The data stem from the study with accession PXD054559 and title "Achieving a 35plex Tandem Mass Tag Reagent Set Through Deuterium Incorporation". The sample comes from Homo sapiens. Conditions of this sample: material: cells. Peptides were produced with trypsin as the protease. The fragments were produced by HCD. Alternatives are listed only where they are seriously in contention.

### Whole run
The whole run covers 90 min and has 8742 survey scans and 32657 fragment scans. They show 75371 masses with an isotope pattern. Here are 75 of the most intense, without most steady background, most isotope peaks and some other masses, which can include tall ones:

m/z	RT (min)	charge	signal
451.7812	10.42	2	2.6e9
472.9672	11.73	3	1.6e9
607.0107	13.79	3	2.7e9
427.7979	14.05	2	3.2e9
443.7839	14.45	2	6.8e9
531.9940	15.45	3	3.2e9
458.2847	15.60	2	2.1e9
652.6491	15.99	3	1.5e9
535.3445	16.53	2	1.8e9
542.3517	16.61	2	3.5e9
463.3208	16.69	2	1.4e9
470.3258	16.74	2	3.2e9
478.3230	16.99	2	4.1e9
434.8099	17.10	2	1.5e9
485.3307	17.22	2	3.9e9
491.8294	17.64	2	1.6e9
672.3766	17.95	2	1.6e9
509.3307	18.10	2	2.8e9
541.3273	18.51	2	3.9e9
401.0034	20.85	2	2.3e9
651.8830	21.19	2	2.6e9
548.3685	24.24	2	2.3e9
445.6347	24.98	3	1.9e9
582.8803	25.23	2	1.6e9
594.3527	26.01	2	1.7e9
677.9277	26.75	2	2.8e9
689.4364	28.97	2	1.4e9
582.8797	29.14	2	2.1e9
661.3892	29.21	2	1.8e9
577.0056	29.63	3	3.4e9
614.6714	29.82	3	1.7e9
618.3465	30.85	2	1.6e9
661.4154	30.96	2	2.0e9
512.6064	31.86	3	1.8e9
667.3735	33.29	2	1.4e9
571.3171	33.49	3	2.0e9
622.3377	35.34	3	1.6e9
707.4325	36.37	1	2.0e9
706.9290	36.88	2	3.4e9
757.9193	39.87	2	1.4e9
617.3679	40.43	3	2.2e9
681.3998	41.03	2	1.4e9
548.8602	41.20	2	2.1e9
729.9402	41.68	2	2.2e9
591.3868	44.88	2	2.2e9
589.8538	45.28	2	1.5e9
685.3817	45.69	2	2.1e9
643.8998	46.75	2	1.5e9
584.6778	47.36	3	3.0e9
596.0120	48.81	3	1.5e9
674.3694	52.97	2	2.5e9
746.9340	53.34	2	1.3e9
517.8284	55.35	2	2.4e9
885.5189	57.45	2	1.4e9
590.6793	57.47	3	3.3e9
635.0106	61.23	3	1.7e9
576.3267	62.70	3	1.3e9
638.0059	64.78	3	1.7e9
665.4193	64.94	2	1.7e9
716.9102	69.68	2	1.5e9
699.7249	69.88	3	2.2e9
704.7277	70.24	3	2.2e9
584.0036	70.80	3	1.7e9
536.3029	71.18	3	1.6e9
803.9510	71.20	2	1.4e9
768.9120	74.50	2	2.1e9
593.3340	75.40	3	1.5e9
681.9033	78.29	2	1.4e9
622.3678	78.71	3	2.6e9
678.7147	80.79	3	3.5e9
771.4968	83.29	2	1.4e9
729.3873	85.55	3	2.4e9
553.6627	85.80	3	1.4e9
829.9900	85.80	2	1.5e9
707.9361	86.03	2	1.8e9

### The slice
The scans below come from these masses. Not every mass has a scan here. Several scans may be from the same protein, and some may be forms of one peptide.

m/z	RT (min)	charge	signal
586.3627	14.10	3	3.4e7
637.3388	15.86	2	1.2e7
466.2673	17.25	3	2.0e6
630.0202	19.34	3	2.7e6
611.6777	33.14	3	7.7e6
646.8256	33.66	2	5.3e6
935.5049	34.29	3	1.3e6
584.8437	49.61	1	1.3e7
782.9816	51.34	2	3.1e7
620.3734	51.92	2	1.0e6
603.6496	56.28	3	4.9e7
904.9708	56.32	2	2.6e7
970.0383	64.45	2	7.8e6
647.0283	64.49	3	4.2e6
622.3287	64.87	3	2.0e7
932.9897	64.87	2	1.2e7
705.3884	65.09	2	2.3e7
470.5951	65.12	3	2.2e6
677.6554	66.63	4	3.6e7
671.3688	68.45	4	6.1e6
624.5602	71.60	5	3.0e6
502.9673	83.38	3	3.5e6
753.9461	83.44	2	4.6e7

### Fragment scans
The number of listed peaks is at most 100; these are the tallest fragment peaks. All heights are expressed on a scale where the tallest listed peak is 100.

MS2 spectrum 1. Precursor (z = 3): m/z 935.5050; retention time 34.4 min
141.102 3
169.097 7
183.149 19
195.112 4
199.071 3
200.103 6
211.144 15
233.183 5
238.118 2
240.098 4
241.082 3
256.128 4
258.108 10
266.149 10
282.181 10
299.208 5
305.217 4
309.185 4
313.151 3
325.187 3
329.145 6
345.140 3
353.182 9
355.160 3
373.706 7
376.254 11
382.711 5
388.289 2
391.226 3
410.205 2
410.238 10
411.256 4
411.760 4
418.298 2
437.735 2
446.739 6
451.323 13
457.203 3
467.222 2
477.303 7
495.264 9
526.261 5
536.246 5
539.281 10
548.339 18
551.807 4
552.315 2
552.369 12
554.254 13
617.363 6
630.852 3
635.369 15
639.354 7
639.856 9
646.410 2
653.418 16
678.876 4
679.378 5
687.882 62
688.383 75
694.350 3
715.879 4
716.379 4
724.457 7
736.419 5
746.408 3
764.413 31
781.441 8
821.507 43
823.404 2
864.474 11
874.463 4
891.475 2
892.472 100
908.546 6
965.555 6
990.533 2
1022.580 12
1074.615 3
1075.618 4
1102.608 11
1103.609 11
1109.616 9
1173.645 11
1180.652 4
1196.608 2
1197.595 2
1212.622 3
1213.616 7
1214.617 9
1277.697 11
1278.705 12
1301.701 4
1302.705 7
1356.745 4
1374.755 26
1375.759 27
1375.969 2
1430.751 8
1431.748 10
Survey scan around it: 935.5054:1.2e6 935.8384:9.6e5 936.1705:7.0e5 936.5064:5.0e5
Possible sequences:
1. (tmtpro)-ATASEQPLAQEPPASGGSPATTK(tmtpro), probability 99%
Ion assignments: 892.47 is b6 | 688.38 is y12^2+ 13C | 687.88 is y12^2+ | 821.51 is y5 | 764.41 is b5 | 1375.76 is y12 13C | 1374.76 is y12 | 183.15 is int PL-CO | 548.34 is b3 | 653.42 is y3 | 635.37 is b4 | 211.14 is int PL | 451.32 is y1 | 1022.58 is y8 | 1278.71 is y11 13C | 552.37 is y2 | 1103.61 is b8 13C | 1102.61 is b8 | 864.47 is a6 | 1277.70 is y11 | 376.25 is b1 | 1173.65 is b9 | 266.15 is int PPA | 282.18 is int PLA | 539.28 is int PLAQE | 410.24 is int QPLA | 1431.75 is b11 13C | 258.11 is int EQ | 353.18 is int PPAS | 1109.62 is y9 | 639.86 is y11^2+ 13C | 1430.75 is b11 | 477.30 is b2 | 169.10 is int PA | 639.35 is y11^2+ | 1302.71 is b10 13C | 724.46 is y4 | 200.10 is int AQ | 908.55 is y6 | 617.36 is b4-H2O | 965.56 is y7 | 329.15 is int AQE | 679.38 is y12-NH3^2+ | 736.42 is a5 | 1301.70 is b10 | 1356.75 is y12-H2O | 874.46 is b6-H2O | 305.22 is intact tag | 1180.65 is y10 | 678.88 is y12-H2O^2+ | 240.10 is int EQ-H2O | 411.26 is y5^2+ | 195.11 is int PP | 256.13 is int PAS | 746.41 is b5-H2O | 141.10 is int PA-CO | 457.20 is int PASGGS | 355.16 is int EQP | 345.14 is int SEQ | 313.15 is int PASG | 1074.62 is a8 | 630.85 is y11-NH3^2+ | 410.21 is int PPASG | 238.12 is int PAS-H2O

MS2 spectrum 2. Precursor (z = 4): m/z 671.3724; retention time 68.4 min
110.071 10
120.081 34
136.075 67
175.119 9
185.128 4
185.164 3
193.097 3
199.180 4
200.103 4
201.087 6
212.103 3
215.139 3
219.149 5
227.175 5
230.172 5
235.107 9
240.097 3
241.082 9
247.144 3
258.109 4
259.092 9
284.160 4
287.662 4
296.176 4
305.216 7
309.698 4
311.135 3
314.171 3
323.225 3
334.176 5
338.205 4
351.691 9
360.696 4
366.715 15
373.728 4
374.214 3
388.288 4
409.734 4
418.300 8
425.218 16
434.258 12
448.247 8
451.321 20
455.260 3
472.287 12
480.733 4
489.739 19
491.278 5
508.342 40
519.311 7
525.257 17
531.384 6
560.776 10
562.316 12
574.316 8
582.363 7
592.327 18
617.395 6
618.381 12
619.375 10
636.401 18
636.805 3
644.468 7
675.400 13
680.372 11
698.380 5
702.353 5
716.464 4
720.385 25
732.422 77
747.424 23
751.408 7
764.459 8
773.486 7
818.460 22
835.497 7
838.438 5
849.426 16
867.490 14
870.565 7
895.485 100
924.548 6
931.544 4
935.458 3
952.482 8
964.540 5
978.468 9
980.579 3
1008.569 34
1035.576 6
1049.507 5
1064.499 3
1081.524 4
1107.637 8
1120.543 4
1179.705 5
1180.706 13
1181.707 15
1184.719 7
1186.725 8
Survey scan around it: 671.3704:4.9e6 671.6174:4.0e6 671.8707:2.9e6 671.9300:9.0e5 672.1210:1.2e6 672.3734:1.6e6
Possible sequences:
1. (tmtpro)-EGTQEEAASTLLLAEAQQGK(tmtpro), probability 90%
Ion assignments: 508.34 is y2 | 720.39 is b4 | 451.32 is y1 | 592.33 is b3 | 636.40 is y3 | 849.43 is b5 | 434.26 is b1 | 619.38 is y3-NH3 | 978.47 is b6 | 574.32 is b3-H2O | 764.46 is y4 | 835.50 is y5 | 305.22 is intact tag | 1035.58 is y7 | 491.28 is b2 | 964.54 is y6 | 1049.51 is b7 | 1120.54 is b8 | 409.73 is y5-NH3^2+ | 314.17 is int LAE
Likely co-fragmented peptide: (tmtpro)-ILLPEPSIR [z=2] - 175.12 is y1 | 472.29 is y4 | 531.38 is b2 | 644.47 is b3 | 698.38 is y6 | 870.57 is b5 | 924.55 is y8

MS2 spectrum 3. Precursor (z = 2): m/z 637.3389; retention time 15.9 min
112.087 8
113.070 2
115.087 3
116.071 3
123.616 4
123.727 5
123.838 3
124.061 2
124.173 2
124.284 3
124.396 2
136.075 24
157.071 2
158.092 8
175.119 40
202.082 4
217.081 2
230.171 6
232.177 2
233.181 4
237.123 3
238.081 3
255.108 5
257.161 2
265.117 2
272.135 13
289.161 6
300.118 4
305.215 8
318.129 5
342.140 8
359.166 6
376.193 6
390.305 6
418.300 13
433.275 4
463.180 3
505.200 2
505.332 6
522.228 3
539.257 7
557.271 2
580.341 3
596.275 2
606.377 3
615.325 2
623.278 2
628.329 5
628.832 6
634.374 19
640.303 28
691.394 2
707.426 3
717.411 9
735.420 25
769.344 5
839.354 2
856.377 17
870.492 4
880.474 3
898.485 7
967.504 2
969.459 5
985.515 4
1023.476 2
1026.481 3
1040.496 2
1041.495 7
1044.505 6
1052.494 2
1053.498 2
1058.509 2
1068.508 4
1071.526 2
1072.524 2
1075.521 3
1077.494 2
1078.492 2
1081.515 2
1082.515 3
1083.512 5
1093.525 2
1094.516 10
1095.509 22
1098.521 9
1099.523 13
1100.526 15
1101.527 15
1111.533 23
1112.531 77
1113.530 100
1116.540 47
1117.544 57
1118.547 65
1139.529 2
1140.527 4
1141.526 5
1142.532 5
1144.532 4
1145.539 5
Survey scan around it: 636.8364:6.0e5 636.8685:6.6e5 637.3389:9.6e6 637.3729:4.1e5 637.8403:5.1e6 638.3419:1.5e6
Possible sequences:
1. (tmtpro)-LSETYSNR, probability 99%
Ion assignments: 175.12 is y1 | 640.30 is y5 | 735.42 is b4 | 136.08 is imm Y | 634.37 is b3 | 856.38 is y7 | 418.30 is b1 | 272.14 is y2-NH3 | 717.41 is b4-H2O | 112.09 is imm R-NH3 | 305.22 is intact tag | 158.09 is y1-NH3 | 898.49 is b5 | 539.26 is y4 | 390.31 is a1 | 359.17 is y3-NH3 | 289.16 is y2 | 505.33 is b2 | 628.83 is p-H2O^2+ 13C | 376.19 is y3 | 769.34 is y6 | 318.13 is int SET | 628.33 is p-H2O^2+ | 300.12 is int SET-H2O | 870.49 is a5 | 985.52 is b6 | 880.47 is b5-H2O | 522.23 is y4-NH3 | 707.43 is a4 | 606.38 is a3 | 623.28 is y5-NH3 | 839.35 is y7-NH3 | 967.50 is b6-H2O

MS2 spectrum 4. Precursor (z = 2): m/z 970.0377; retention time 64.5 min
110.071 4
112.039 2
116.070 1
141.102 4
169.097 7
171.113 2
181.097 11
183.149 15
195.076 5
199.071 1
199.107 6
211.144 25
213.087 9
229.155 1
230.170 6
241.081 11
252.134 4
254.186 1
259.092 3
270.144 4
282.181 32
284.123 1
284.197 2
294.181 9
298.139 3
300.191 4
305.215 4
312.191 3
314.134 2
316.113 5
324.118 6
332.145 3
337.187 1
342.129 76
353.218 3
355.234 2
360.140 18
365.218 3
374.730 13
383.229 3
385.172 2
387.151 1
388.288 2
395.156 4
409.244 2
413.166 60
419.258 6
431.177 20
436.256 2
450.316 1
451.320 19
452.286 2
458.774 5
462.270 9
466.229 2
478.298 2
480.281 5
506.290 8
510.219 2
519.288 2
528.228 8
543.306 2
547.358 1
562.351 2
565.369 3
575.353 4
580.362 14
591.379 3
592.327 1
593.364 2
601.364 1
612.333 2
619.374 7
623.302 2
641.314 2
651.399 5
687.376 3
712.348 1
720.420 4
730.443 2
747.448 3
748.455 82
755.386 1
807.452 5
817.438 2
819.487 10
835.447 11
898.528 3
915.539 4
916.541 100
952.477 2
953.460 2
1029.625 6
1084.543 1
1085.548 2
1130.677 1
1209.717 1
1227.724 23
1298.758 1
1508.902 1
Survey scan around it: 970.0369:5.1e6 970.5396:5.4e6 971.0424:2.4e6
Possible sequences:
1. (ac)-SETAPLAPTIPAPAEK(tmtpro), probability 99%
Ion assignments: 916.54 is y6 | 748.46 is y4 | 342.13 is b3-H2O | 413.17 is b4-H2O | 282.18 is int APL | 211.14 is int PL | 1227.72 is y9 | 431.18 is b4 | 451.32 is y1 | 360.14 is b3 | 183.15 is int PL-CO | 580.36 is y2 | 181.10 is int PT-H2O | 241.08 is b2-H2O | 819.49 is y5 | 294.18 is int PTI-H2O | 528.23 is b5 | 169.10 is int AP | 1029.63 is y7 | 199.11 is int PT | 651.40 is y3 | 480.28 is int PLAPT | 270.14 is int TAP | 305.22 is intact tag | 252.13 is int TAP-H2O | 141.10 is int AP-CO | 312.19 is int PTI | 298.14 is int PAE | 259.09 is b2 | 332.15 is a3 | 898.53 is y6-H2O | 353.22 is int APLA | 383.23 is int TAPL | 171.11 is int PT-CO | 409.24 is int PTIP | 641.31 is b6 | 466.23 is int PAPAE | 730.44 is y4-H2O | 510.22 is b5-H2O | 562.35 is y2-H2O | 593.36 is int PLAPTI | 623.30 is b6-H2O | 712.35 is b7 | 1130.68 is y8 | 1508.90 is y12 | 337.19 is int PAPA | 1298.76 is y10 | 1209.72 is y9-H2O

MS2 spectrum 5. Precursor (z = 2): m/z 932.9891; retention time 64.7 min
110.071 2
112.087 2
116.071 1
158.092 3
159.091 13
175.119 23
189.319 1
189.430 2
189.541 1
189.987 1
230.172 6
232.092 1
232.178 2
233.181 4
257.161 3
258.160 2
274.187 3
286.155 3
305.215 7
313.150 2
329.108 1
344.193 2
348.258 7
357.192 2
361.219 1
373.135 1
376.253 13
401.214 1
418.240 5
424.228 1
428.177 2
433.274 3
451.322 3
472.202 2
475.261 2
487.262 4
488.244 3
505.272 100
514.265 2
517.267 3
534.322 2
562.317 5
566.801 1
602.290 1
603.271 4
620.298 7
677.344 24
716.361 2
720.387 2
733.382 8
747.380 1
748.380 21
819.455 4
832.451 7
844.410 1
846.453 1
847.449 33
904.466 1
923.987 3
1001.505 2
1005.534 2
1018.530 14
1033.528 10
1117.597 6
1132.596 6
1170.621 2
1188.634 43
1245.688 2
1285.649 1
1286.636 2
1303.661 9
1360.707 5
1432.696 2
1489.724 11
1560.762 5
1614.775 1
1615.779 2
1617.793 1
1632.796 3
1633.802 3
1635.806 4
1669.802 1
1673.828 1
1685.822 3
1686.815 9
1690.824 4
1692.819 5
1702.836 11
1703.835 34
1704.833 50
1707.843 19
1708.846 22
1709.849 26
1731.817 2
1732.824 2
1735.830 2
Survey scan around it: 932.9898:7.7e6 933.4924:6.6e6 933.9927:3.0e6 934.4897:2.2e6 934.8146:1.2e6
Possible sequences:
1. (tmtpro)-AGEDAVWVLDSGSVR, probability 99%
Ion assignments: 505.27 is y5 | 1188.63 is y11 | 847.45 is b6 | 677.34 is b4 | 175.12 is y1 | 748.38 is b5 | 1018.53 is y9 | 376.25 is b1 | 159.09 is imm W | 1489.72 is y14 | 1033.53 is b7 | 1303.66 is y12 | 733.38 is y7 | 832.45 is y8 | 620.30 is y6 | 348.26 is a1 | 305.22 is intact tag | 1132.60 is b8 | 1117.60 is y10 | 562.32 is b3 | 1360.71 is b10 | 418.24 is y4 | 603.27 is y6-NH3 | 819.46 is a6 | 487.26 is y5-H2O | 158.09 is y1-NH3 | 488.24 is y5-NH3 | 286.16 is int VW | 257.16 is y2-NH3 | 274.19 is y2 | 433.27 is b2 | 923.99 is p-H2O^2+ | 1286.64 is y12-NH3 | 534.32 is a3 | 1005.53 is a7 | 1170.62 is y11-H2O | 258.16 is int VW-CO | 716.36 is y7-NH3 | 720.39 is a5 | 1432.70 is y13 | 1001.51 is y9-NH3 | 112.09 is imm R-NH3 | 344.19 is y3-NH3 | 357.19 is int AVW | 514.27 is int WVLD | 1245.69 is b9 | 401.21 is y4-NH3 | 373.14 is int GEDA | 602.29 is y6-H2O | 1285.65 is y12-H2O | 232.09 is int SGS | 361.22 is y3

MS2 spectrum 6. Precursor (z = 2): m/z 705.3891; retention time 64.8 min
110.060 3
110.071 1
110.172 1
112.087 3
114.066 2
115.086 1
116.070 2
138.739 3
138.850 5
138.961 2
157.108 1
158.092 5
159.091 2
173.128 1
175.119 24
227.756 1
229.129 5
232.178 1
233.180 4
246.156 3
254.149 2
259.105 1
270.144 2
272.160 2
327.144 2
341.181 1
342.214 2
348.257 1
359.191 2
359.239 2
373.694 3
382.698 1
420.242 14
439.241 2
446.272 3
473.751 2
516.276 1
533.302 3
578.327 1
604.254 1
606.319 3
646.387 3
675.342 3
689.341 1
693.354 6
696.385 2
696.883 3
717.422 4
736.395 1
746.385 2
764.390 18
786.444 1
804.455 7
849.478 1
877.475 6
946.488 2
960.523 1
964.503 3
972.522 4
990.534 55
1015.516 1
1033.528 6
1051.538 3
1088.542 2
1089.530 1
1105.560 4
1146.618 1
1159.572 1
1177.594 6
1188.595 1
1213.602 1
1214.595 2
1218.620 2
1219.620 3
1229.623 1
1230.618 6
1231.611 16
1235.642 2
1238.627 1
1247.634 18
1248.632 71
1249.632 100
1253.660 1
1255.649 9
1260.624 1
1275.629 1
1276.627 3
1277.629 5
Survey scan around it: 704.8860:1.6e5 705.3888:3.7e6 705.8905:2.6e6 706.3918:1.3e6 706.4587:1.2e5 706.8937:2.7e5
Possible sequences:
1. (tmtpro)-DWSALSSLAR, probability 99%
Ion assignments: 990.53 is y9 | 175.12 is y1 | 764.39 is b4 | 420.24 is b1 | 804.46 is y8 | 1033.53 is b7-H2O | 693.35 is b3 | 877.48 is b5 | 229.13 is y2-NH3 | 158.09 is y1-NH3 | 972.52 is y9-H2O | 717.42 is y7 | 964.50 is b6 | 1051.54 is b7 | 446.27 is y4 | 246.16 is y2 | 533.30 is y5 | 112.09 is imm R-NH3 | 646.39 is y6 | 696.88 is p-H2O^2+ 13C | 675.34 is b3-H2O | 606.32 is b2 | 159.09 is imm W | 696.39 is p-H2O^2+ | 342.21 is y3-NH3 | 946.49 is b6-H2O | 359.24 is y3 | 746.39 is b4-H2O | 272.16 is int SAL | 254.15 is int SAL-H2O | 359.19 is int SALS | 516.28 is y5-NH3 | 736.40 is a4 | 578.33 is a2 | 157.11 is y1-H2O | 1146.62 is b8-H2O | 849.48 is a5 | 786.44 is y8-H2O

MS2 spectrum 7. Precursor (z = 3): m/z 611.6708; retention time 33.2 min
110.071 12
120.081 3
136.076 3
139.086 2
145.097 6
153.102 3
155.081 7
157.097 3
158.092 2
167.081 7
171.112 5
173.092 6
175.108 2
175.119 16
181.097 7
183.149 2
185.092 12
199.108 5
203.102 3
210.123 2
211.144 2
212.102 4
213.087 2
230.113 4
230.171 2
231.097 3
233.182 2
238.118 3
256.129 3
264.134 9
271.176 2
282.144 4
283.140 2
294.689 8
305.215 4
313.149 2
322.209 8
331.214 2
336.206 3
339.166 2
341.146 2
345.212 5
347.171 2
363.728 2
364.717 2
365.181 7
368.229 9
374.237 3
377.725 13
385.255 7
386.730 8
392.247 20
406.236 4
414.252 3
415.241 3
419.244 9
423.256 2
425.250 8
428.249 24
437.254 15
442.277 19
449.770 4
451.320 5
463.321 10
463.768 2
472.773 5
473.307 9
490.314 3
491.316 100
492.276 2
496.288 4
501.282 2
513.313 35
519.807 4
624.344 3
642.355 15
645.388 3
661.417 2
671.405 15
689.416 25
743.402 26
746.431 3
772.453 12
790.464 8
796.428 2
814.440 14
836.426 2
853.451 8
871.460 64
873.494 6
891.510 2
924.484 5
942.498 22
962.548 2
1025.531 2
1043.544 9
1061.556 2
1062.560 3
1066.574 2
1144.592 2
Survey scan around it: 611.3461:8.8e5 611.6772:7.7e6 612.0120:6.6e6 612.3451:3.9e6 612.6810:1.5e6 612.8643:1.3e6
Possible sequences:
1. (tmtpro)-SVPTTTAGATEAGPLR, probability 99%
Ion assignments: 491.32 is b2 | 871.46 is y9 | 513.31 is y5 | 743.40 is y7 | 689.42 is b4 | 942.50 is y10 | 392.25 is b1 | 442.28 is y4 | 175.12 is y1 | 642.36 is y6 | 671.41 is b4-H2O | 814.44 is y8 | 185.09 is int TT-H2O | 772.45 is b5-H2O | 463.32 is a2 | 473.31 is b2-H2O | 368.23 is y3-NH3 | 1043.54 is y11 | 425.25 is y4-NH3 | 790.46 is b5 | 853.45 is y9-H2O | 155.08 is int GP | 385.26 is y3 | 181.10 is int PT-H2O | 173.09 is int TA | 873.49 is b6-H2O | 145.10 is int TA-CO | 199.11 is int PT | 924.48 is y10-H2O | 171.11 is int PT-CO | 305.22 is intact tag | 230.11 is int TAG | 212.10 is int TAG-H2O | 496.29 is y5-NH3 | 203.10 is int TT | 231.10 is int TE | 624.34 is y6-H2O | 891.51 is b6 | 1144.59 is y12 | 661.42 is a4 | 175.11 is int TT-CO | 158.09 is y1-NH3 | 796.43 is y8-H2O | 183.15 is int PL-CO | 1025.53 is y11-H2O | 211.14 is int PL | 271.18 is y2-NH3 | 213.09 is int TE-H2O | 962.55 is b7

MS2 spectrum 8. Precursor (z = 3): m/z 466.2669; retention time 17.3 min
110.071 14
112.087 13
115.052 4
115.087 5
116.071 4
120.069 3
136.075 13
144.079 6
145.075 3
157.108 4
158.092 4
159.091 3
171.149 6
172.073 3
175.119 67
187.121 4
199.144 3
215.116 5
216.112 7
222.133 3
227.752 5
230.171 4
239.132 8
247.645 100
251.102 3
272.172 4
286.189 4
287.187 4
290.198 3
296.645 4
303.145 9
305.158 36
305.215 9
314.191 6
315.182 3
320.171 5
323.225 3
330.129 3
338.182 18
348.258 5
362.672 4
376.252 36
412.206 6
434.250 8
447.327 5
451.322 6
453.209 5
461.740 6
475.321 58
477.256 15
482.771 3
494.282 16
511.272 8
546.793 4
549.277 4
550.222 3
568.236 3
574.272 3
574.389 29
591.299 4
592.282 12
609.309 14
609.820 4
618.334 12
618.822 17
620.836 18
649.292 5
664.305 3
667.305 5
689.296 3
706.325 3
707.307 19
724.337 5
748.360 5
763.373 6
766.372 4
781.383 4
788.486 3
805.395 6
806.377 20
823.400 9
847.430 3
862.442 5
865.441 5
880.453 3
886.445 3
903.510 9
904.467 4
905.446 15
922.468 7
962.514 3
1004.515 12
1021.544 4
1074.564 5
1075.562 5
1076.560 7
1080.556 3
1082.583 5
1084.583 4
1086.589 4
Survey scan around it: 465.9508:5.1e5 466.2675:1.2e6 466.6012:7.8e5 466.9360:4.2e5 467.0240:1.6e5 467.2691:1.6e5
Possible sequences:
1. (tmtpro)-AVVVDDYRR, probability 99%
Ion assignments: 247.65 is y3^2+ | 175.12 is y1 | 475.32 is b2 | 376.25 is b1 | 305.16 is y4^2+ | 574.39 is b3 | 806.38 is y6-NH3 | 707.31 is y5-NH3 | 494.28 is y3 | 905.45 is y7-NH3 | 477.26 is y3-NH3 | 609.31 is y4 | 112.09 is imm R-NH3 | 136.08 is imm Y | 1004.52 is y8-NH3 | 592.28 is y4-NH3 | 305.22 is intact tag | 903.51 is b6 | 823.40 is y6 | 511.27 is y8^2+ | 239.13 is y3-NH3^2+ | 922.47 is y7 | 171.15 is int VV-CO | 461.74 is y7^2+ | 805.40 is y6-H2O | 412.21 is y6^2+ | 314.19 is y2-NH3 | 447.33 is a2 | 348.26 is a1 | 724.34 is y5 | 320.17 is int YR | 591.30 is y4-H2O | 158.09 is y1-NH3 | 904.47 is y7-H2O | 157.11 is y1-H2O | 1021.54 is y8 | 362.67 is y5^2+ | 296.65 is y4-NH3^2+ | 788.49 is b5 | 199.14 is int VV | 706.33 is y5-H2O | 550.22 is int DDYR | 330.13 is int VDD

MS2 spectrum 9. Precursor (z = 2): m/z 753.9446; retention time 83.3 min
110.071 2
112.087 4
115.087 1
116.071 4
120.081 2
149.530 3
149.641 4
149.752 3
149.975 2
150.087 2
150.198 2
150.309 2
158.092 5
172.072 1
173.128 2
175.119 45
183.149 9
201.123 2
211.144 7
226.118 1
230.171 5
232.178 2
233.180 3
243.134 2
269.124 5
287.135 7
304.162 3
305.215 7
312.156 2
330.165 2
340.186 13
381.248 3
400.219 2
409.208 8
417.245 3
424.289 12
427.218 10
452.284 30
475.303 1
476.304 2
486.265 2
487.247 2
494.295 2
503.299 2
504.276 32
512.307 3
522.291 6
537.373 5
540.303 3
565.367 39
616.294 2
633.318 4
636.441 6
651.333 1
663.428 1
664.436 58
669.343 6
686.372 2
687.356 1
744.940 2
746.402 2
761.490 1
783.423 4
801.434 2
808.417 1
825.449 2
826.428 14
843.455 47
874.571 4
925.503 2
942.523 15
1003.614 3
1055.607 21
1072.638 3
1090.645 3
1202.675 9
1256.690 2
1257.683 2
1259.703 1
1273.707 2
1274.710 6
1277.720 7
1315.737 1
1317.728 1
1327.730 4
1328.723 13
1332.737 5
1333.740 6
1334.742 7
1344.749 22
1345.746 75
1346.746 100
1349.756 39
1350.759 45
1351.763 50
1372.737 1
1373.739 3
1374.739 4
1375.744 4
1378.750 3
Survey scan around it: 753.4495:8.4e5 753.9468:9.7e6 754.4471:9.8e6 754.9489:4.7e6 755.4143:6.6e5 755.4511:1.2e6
Possible sequences:
1. (tmtpro)-FLVPIESIER, probability 99%
Ion assignments: 664.44 is b3 | 843.46 is y7 | 175.12 is y1 | 565.37 is b2 | 504.28 is y4 | 452.28 is b1 | 1055.61 is y9 | 942.52 is y8 | 826.43 is y7-NH3 | 340.19 is int PIE | 424.29 is a1 | 427.22 is int PIES | 183.15 is int PI-CO | 211.14 is int PI | 305.22 is intact tag | 287.14 is y2-NH3 | 636.44 is a3 | 669.34 is int PIESIE | 158.09 is y1-NH3 | 537.37 is a2 | 633.32 is y5 | 112.09 is imm R-NH3 | 874.57 is b5 | 417.25 is y3 | 1003.61 is b6 | 304.16 is y2 | 1072.64 is b7-H2O | 1090.65 is b7 | 540.30 is int PIESI | 312.16 is int IES-H2O | 173.13 is int SI-CO | 744.94 is p-H2O^2+ | 925.50 is y8-NH3 | 400.22 is y3-NH3 | 120.08 is imm F | 243.13 is int IE | 487.25 is y4-NH3 | 825.45 is y7-H2O | 330.17 is int IES | 746.40 is y6 | 616.29 is y5-NH3 | 201.12 is int SI | 486.27 is y4-H2O | 761.49 is b4

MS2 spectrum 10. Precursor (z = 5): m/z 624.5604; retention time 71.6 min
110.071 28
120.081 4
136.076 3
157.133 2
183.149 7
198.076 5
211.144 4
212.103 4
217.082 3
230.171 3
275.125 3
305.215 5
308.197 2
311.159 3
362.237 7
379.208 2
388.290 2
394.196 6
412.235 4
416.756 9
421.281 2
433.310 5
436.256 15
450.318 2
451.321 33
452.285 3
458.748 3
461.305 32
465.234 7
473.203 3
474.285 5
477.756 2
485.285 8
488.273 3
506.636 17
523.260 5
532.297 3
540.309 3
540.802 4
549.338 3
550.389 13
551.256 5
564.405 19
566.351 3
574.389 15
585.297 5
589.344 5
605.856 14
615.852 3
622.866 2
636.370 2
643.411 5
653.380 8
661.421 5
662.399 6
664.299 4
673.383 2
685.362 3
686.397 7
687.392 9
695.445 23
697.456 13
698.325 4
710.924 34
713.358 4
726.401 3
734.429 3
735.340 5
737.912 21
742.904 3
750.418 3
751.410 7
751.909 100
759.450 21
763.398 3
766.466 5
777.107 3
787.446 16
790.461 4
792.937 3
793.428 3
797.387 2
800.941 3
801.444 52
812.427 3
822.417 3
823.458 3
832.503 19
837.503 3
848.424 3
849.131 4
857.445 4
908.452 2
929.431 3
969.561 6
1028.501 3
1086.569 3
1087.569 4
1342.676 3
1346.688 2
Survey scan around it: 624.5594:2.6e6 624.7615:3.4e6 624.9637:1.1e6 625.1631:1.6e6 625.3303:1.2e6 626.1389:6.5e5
Possible sequences:
1. (tmtpro)-GVISEQGLREEVPPILQHHMLK(tmtpro), probability 99%
Ion assignments: 751.91 is b11^2+ | 801.44 is b12^2+ | 710.92 is y9^2+ | 451.32 is y1 | 461.31 is b2 | 110.07 is imm H | 695.45 is y3 | 759.45 is y10^2+ | 564.41 is y2 | 832.50 is y4 | 506.64 is y10^3+ | 574.39 is b3 | 605.86 is y7^2+ | 416.76 is y4^2+ | 687.39 is b10^2+ | 485.29 is y5^2+ | 362.24 is b1 | 686.40 is int PPILQH | 183.15 is int PI-CO | 662.40 is y8^2+ | 969.56 is y5 | 589.34 is int PILQH | 433.31 is a2 | 474.29 is y9^3+ | 661.42 is b4 | 305.22 is intact tag | 643.41 is b4-H2O | 849.13 is y19^3+ | 790.46 is b5 | 540.80 is y6-NH3^2+ | 211.14 is int PI | 549.34 is int PPILQ | 452.29 is int PILQ | 777.11 is y17^3+ | 726.40 is int PILQHH | 217.08 is int SE | 275.13 is int HH | 792.94 is b12-NH3^2+ | 734.43 is y16^3+ | 742.90 is b11-H2O^2+ | 379.21 is int LQH | 622.87 is b9^2+ | 308.20 is int PPI | 421.28 is int PPIL

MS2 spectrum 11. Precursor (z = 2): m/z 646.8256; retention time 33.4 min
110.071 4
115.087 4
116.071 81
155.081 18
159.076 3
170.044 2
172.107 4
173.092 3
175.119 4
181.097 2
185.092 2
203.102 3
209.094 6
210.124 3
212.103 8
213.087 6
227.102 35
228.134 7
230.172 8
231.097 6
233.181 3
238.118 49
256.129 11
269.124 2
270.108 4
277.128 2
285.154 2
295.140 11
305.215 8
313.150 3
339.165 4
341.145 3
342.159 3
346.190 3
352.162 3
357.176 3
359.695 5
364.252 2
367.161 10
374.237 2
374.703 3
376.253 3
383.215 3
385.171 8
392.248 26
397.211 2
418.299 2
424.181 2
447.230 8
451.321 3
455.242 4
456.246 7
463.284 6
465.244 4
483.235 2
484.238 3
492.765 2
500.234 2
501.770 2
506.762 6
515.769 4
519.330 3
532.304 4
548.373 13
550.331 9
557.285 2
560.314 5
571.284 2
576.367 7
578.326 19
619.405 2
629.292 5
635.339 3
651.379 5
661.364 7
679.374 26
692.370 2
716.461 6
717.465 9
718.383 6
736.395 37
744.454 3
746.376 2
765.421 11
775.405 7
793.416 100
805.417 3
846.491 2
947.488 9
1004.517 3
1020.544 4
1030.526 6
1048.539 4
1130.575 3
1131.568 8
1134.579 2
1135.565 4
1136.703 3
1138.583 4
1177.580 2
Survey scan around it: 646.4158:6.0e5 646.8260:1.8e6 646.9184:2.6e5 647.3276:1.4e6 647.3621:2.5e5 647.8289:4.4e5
Possible sequences:
1. (tmtpro)-SWTGGPGTEP, probability 99%
Ion assignments: 793.42 is b5 | 116.07 is y1 | 238.12 is int PGT-H2O | 736.40 is b4 | 227.10 is y2-H2O | 679.37 is b3 | 392.25 is b1 | 578.33 is b2 | 155.08 is int GP | 765.42 is a5 | 256.13 is int PGT | 947.49 is b7 | 550.33 is a2 | 305.22 is intact tag | 385.17 is y4-H2O | 212.10 is int GGP | 661.36 is b3-H2O | 775.41 is b5-H2O | 718.38 is b4-H2O | 1030.53 is b8-H2O | 231.10 is int TE | 213.09 is int TE-H2O | 560.31 is b2-H2O | 651.38 is a3 | 1020.54 is a8 | 1048.54 is b8 | 203.10 is int TE-CO | 159.08 is int TG | 313.15 is int TGGP | 500.23 is y5 | 1177.58 is b9 | 269.12 is int GGPG | 364.25 is a1

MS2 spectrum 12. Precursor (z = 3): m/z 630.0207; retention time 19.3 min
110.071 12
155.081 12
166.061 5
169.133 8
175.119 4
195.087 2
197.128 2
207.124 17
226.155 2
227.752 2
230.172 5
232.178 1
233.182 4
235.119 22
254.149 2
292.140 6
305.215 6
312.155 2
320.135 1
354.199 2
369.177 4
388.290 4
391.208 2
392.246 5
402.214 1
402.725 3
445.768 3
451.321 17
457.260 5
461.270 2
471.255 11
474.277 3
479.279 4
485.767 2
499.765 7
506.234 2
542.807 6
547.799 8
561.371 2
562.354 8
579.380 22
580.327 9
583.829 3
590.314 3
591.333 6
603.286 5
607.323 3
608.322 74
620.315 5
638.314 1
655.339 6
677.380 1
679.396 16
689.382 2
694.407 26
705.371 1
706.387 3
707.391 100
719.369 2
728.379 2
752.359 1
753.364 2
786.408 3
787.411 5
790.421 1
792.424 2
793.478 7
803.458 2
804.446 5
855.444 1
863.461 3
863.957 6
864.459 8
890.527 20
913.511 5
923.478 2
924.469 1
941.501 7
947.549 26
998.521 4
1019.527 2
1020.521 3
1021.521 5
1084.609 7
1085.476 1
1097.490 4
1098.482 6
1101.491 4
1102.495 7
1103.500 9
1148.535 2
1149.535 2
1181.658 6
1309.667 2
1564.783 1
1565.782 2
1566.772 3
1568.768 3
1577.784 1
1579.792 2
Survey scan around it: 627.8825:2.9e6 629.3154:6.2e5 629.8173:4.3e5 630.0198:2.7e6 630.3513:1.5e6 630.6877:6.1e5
Possible sequences:
1. (tmtpro)-SSEVPHGPVDQK(tmtpro), probability 99%
Ion assignments: 707.39 is b4 | 608.32 is b3 | 694.41 is y3 | 947.55 is y6 | 235.12 is int PH | 579.38 is y2 | 890.53 is y5 | 451.32 is y1 | 207.12 is int PH-CO | 679.40 is a4 | 110.07 is imm H | 155.08 is int GP | 471.26 is b6^2+ | 580.33 is a3 | 562.35 is y2-NH3 | 169.13 is int VP-CO | 941.50 is b6 | 499.77 is b7^2+ | 1084.61 is y7 | 793.48 is y4 | 542.81 is y7^2+ | 1181.66 is y8 | 591.33 is y8^2+ | 655.34 is b10^2+ | 305.22 is intact tag | 292.14 is int PHG | 392.25 is b1 | 913.51 is a6 | 804.45 is b5 | 603.29 is int PHGPVD | 479.28 is b2 | 369.18 is int GPVD | 998.52 is b7 | 445.77 is y5^2+ | 590.31 is b3-H2O | 474.28 is y6^2+ | 195.09 is int HG | 254.15 is int GPV | 312.16 is int PVD | 689.38 is b4-H2O | 197.13 is int VP | 561.37 is y2-H2O | 1309.67 is b10 | 719.37 is b11^2+ | 461.27 is b2-H2O | 391.21 is int VPHG | 677.38 is y3-NH3

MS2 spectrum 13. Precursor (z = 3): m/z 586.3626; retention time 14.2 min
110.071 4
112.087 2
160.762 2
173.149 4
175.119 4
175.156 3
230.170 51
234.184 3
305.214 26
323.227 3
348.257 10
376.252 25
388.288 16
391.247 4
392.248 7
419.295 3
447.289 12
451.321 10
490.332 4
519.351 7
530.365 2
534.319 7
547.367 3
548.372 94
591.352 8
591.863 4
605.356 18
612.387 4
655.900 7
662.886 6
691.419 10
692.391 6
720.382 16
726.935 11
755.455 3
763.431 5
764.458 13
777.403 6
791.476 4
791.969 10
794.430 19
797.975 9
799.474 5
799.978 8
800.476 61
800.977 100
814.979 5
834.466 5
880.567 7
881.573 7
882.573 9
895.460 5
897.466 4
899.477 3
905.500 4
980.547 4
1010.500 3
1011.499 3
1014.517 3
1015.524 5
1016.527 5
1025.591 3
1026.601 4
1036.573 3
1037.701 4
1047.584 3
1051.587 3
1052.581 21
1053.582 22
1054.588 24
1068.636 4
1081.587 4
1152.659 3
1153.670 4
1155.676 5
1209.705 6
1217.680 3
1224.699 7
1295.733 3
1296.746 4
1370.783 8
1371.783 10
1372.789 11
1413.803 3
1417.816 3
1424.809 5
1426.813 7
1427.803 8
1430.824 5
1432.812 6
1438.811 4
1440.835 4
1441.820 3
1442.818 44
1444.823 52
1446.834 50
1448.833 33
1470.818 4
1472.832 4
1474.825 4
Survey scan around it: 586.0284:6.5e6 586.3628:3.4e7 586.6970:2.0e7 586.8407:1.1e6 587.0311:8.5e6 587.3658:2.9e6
Possible sequences:
1. (tmtpro)-AASGEGK(tmtpro)PK(tmtpro), probability 99%
Ion assignments: 548.37 is y2 | 305.21 is intact tag | 376.25 is b1 | 605.36 is b7^2+ | 720.38 is b5 | 447.29 is b2 | 451.32 is y1 | 691.42 is y8^2+ | 348.26 is a1 | 591.35 is b4 | 655.90 is y7^2+ | 534.32 is b3 | 519.35 is y4^2+ | 777.40 is b6 | 1209.71 is b7 | 692.39 is a5 | 612.39 is y6^2+ | 1037.70 is y4 | 419.30 is a2 | 530.37 is y2-H2O

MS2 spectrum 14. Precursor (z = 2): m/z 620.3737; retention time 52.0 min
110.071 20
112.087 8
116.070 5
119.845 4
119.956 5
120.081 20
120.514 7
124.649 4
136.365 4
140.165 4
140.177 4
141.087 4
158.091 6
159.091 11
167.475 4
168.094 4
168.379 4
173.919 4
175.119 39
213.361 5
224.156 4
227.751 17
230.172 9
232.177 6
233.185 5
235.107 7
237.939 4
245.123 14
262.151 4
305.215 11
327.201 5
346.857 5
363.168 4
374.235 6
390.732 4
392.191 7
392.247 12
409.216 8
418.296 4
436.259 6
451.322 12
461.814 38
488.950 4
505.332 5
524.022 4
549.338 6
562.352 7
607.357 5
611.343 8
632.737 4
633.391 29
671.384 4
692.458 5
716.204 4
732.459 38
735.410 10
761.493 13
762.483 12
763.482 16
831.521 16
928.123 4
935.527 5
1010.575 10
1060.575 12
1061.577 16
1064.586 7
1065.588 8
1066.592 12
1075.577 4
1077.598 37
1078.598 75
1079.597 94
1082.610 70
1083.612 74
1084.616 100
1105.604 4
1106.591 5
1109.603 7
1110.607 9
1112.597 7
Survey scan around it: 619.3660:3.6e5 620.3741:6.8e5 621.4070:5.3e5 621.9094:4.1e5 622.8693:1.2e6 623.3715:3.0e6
Possible sequences:
1. (tmtpro)-SLGAVVFSR, probability 99%
Ion assignments: 175.12 is y1 | 732.46 is b5 | 633.39 is b4 | 120.08 is imm F | 831.52 is b6 | 245.12 is y2-NH3 | 392.25 is b1 | 305.22 is intact tag | 735.41 is y7 | 409.22 is y3 | 112.09 is imm R-NH3 | 562.35 is b3 | 392.19 is y3-NH3 | 158.09 is y1-NH3 | 505.33 is b2 | 607.36 is y5 | 262.15 is y2

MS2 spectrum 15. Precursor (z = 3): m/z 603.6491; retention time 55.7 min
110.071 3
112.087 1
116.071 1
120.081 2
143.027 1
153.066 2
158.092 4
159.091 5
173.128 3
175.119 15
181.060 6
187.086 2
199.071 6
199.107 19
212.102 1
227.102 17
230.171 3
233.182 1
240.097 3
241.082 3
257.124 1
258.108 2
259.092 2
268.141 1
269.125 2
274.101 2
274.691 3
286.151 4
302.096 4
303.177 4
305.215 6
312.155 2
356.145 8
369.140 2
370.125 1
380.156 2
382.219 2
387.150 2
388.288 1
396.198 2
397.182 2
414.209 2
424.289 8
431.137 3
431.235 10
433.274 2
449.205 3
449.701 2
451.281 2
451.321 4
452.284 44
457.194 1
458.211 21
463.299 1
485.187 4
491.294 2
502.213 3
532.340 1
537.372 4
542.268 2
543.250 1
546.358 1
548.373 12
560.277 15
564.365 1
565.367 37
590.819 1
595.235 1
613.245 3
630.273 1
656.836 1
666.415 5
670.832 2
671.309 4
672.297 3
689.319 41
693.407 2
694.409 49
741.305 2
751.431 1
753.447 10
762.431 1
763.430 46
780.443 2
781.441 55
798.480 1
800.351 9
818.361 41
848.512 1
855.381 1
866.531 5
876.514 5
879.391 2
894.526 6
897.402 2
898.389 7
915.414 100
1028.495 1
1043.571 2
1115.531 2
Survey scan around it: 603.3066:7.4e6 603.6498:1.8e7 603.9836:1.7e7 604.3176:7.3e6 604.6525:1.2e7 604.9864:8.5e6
Possible sequences:
1. (tmtpro)-FLESLPEEEQQR, probability 99%
Ion assignments: 915.41 is y7 | 781.44 is b4 | 694.41 is b3 | 763.43 is b4-H2O | 452.28 is b1 | 818.36 is y6 | 689.32 is y5 | 565.37 is b2 | 458.21 is y7^2+ | 199.11 is int PE-CO | 227.10 is int PE | 560.28 is y4 | 175.12 is y1 | 431.24 is y3 | 753.45 is a4 | 800.35 is y6-H2O | 356.15 is int PEE | 424.29 is a1 | 898.39 is y7-NH3 | 305.22 is intact tag | 894.53 is b5 | 876.51 is b5-H2O | 666.42 is a3 | 866.53 is a5 | 671.31 is y5-H2O | 485.19 is int PEEE | 303.18 is y2 | 286.15 is y2-NH3 | 537.37 is a2 | 158.09 is y1-NH3 | 241.08 is int EE-H2O | 613.25 is int PEEEQ | 240.10 is int EQ-H2O | 449.21 is y7-H2O^2+ | 672.30 is y5-NH3 | 414.21 is y3-NH3 | 897.40 is y7-H2O | 369.14 is int EEQ-H2O | 1115.53 is y9 | 259.09 is int EE | 449.70 is y7-NH3^2+ | 741.31 is int PEEEQQ | 258.11 is int EQ | 387.15 is int EEQ | 542.27 is y4-H2O | 120.08 is imm F | 112.09 is imm R-NH3 | 1028.50 is y8 | 257.12 is int QQ | 543.25 is y4-NH3

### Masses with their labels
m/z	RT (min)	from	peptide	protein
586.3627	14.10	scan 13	(tmtpro)-AASGEGK(tmtpro)PK(tmtpro)	H1-3
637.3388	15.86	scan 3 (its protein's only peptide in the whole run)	(tmtpro)-LSETYSNR	COQ6 (rests on one peptide)
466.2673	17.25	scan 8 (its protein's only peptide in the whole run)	(tmtpro)-AVVVDDYRR	WDR55 (rests on one peptide)
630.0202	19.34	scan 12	(tmtpro)-SSEVPHGPVDQK(tmtpro)	BAG2
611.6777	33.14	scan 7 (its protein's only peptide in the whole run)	(tmtpro)-SVPTTTAGATEAGPLR	ARHGAP4 (rests on one peptide)
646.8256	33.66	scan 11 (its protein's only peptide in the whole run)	(tmtpro)-SWTGGPGTEP	SMIM26 (rests on one peptide)
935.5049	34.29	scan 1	(tmtpro)-ATASEQPLAQEPPASGGSPATTK(tmtpro)	LAD1
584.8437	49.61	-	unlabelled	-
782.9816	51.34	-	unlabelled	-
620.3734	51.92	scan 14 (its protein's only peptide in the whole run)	(tmtpro)-SLGAVVFSR	OIP5 (rests on one peptide)
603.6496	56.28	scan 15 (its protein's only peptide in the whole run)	(tmtpro)-FLESLPEEEQQR	UBTF (rests on one peptide)
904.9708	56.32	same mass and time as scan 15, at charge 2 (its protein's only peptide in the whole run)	(tmtpro)-FLESLPEEEQQR	UBTF (rests on one peptide)
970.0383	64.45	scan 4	(ac)-SETAPLAPTIPAPAEK(tmtpro)	H1-3
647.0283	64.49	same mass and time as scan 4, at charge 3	(ac)-SETAPLAPTIPAPAEK(tmtpro)	H1-3
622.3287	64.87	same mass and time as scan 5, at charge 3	(tmtpro)-AGEDAVWVLDSGSVR	QSOX2
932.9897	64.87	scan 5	(tmtpro)-AGEDAVWVLDSGSVR	QSOX2
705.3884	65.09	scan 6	(tmtpro)-DWSALSSLAR	LAD1
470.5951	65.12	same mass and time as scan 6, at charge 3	(tmtpro)-DWSALSSLAR	LAD1
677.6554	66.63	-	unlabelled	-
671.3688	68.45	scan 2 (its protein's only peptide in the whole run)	(tmtpro)-EGTQEEAASTLLLAEAQQGK(tmtpro)	GHDC (rests on one peptide)
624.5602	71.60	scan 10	(tmtpro)-GVISEQGLREEVPPILQHHMLK(tmtpro)	URB1
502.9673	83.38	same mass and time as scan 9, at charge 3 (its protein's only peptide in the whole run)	(tmtpro)-FLVPIESIER	ENDOG (rests on one peptide)
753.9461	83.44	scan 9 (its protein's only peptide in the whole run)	(tmtpro)-FLVPIESIER	ENDOG (rests on one peptide)

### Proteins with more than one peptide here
- Scans 1 and 6: 2 peptides of Ladinin-1 (LAD1, O00515). These scans cover residues 7-16 and 284-306 of its 517 residues.
- Scans 4 and 13: 2 peptides of Histone H1.3 (H1-3, P16402). These scans cover residues 2-17 and 112-120 of its 221 residues.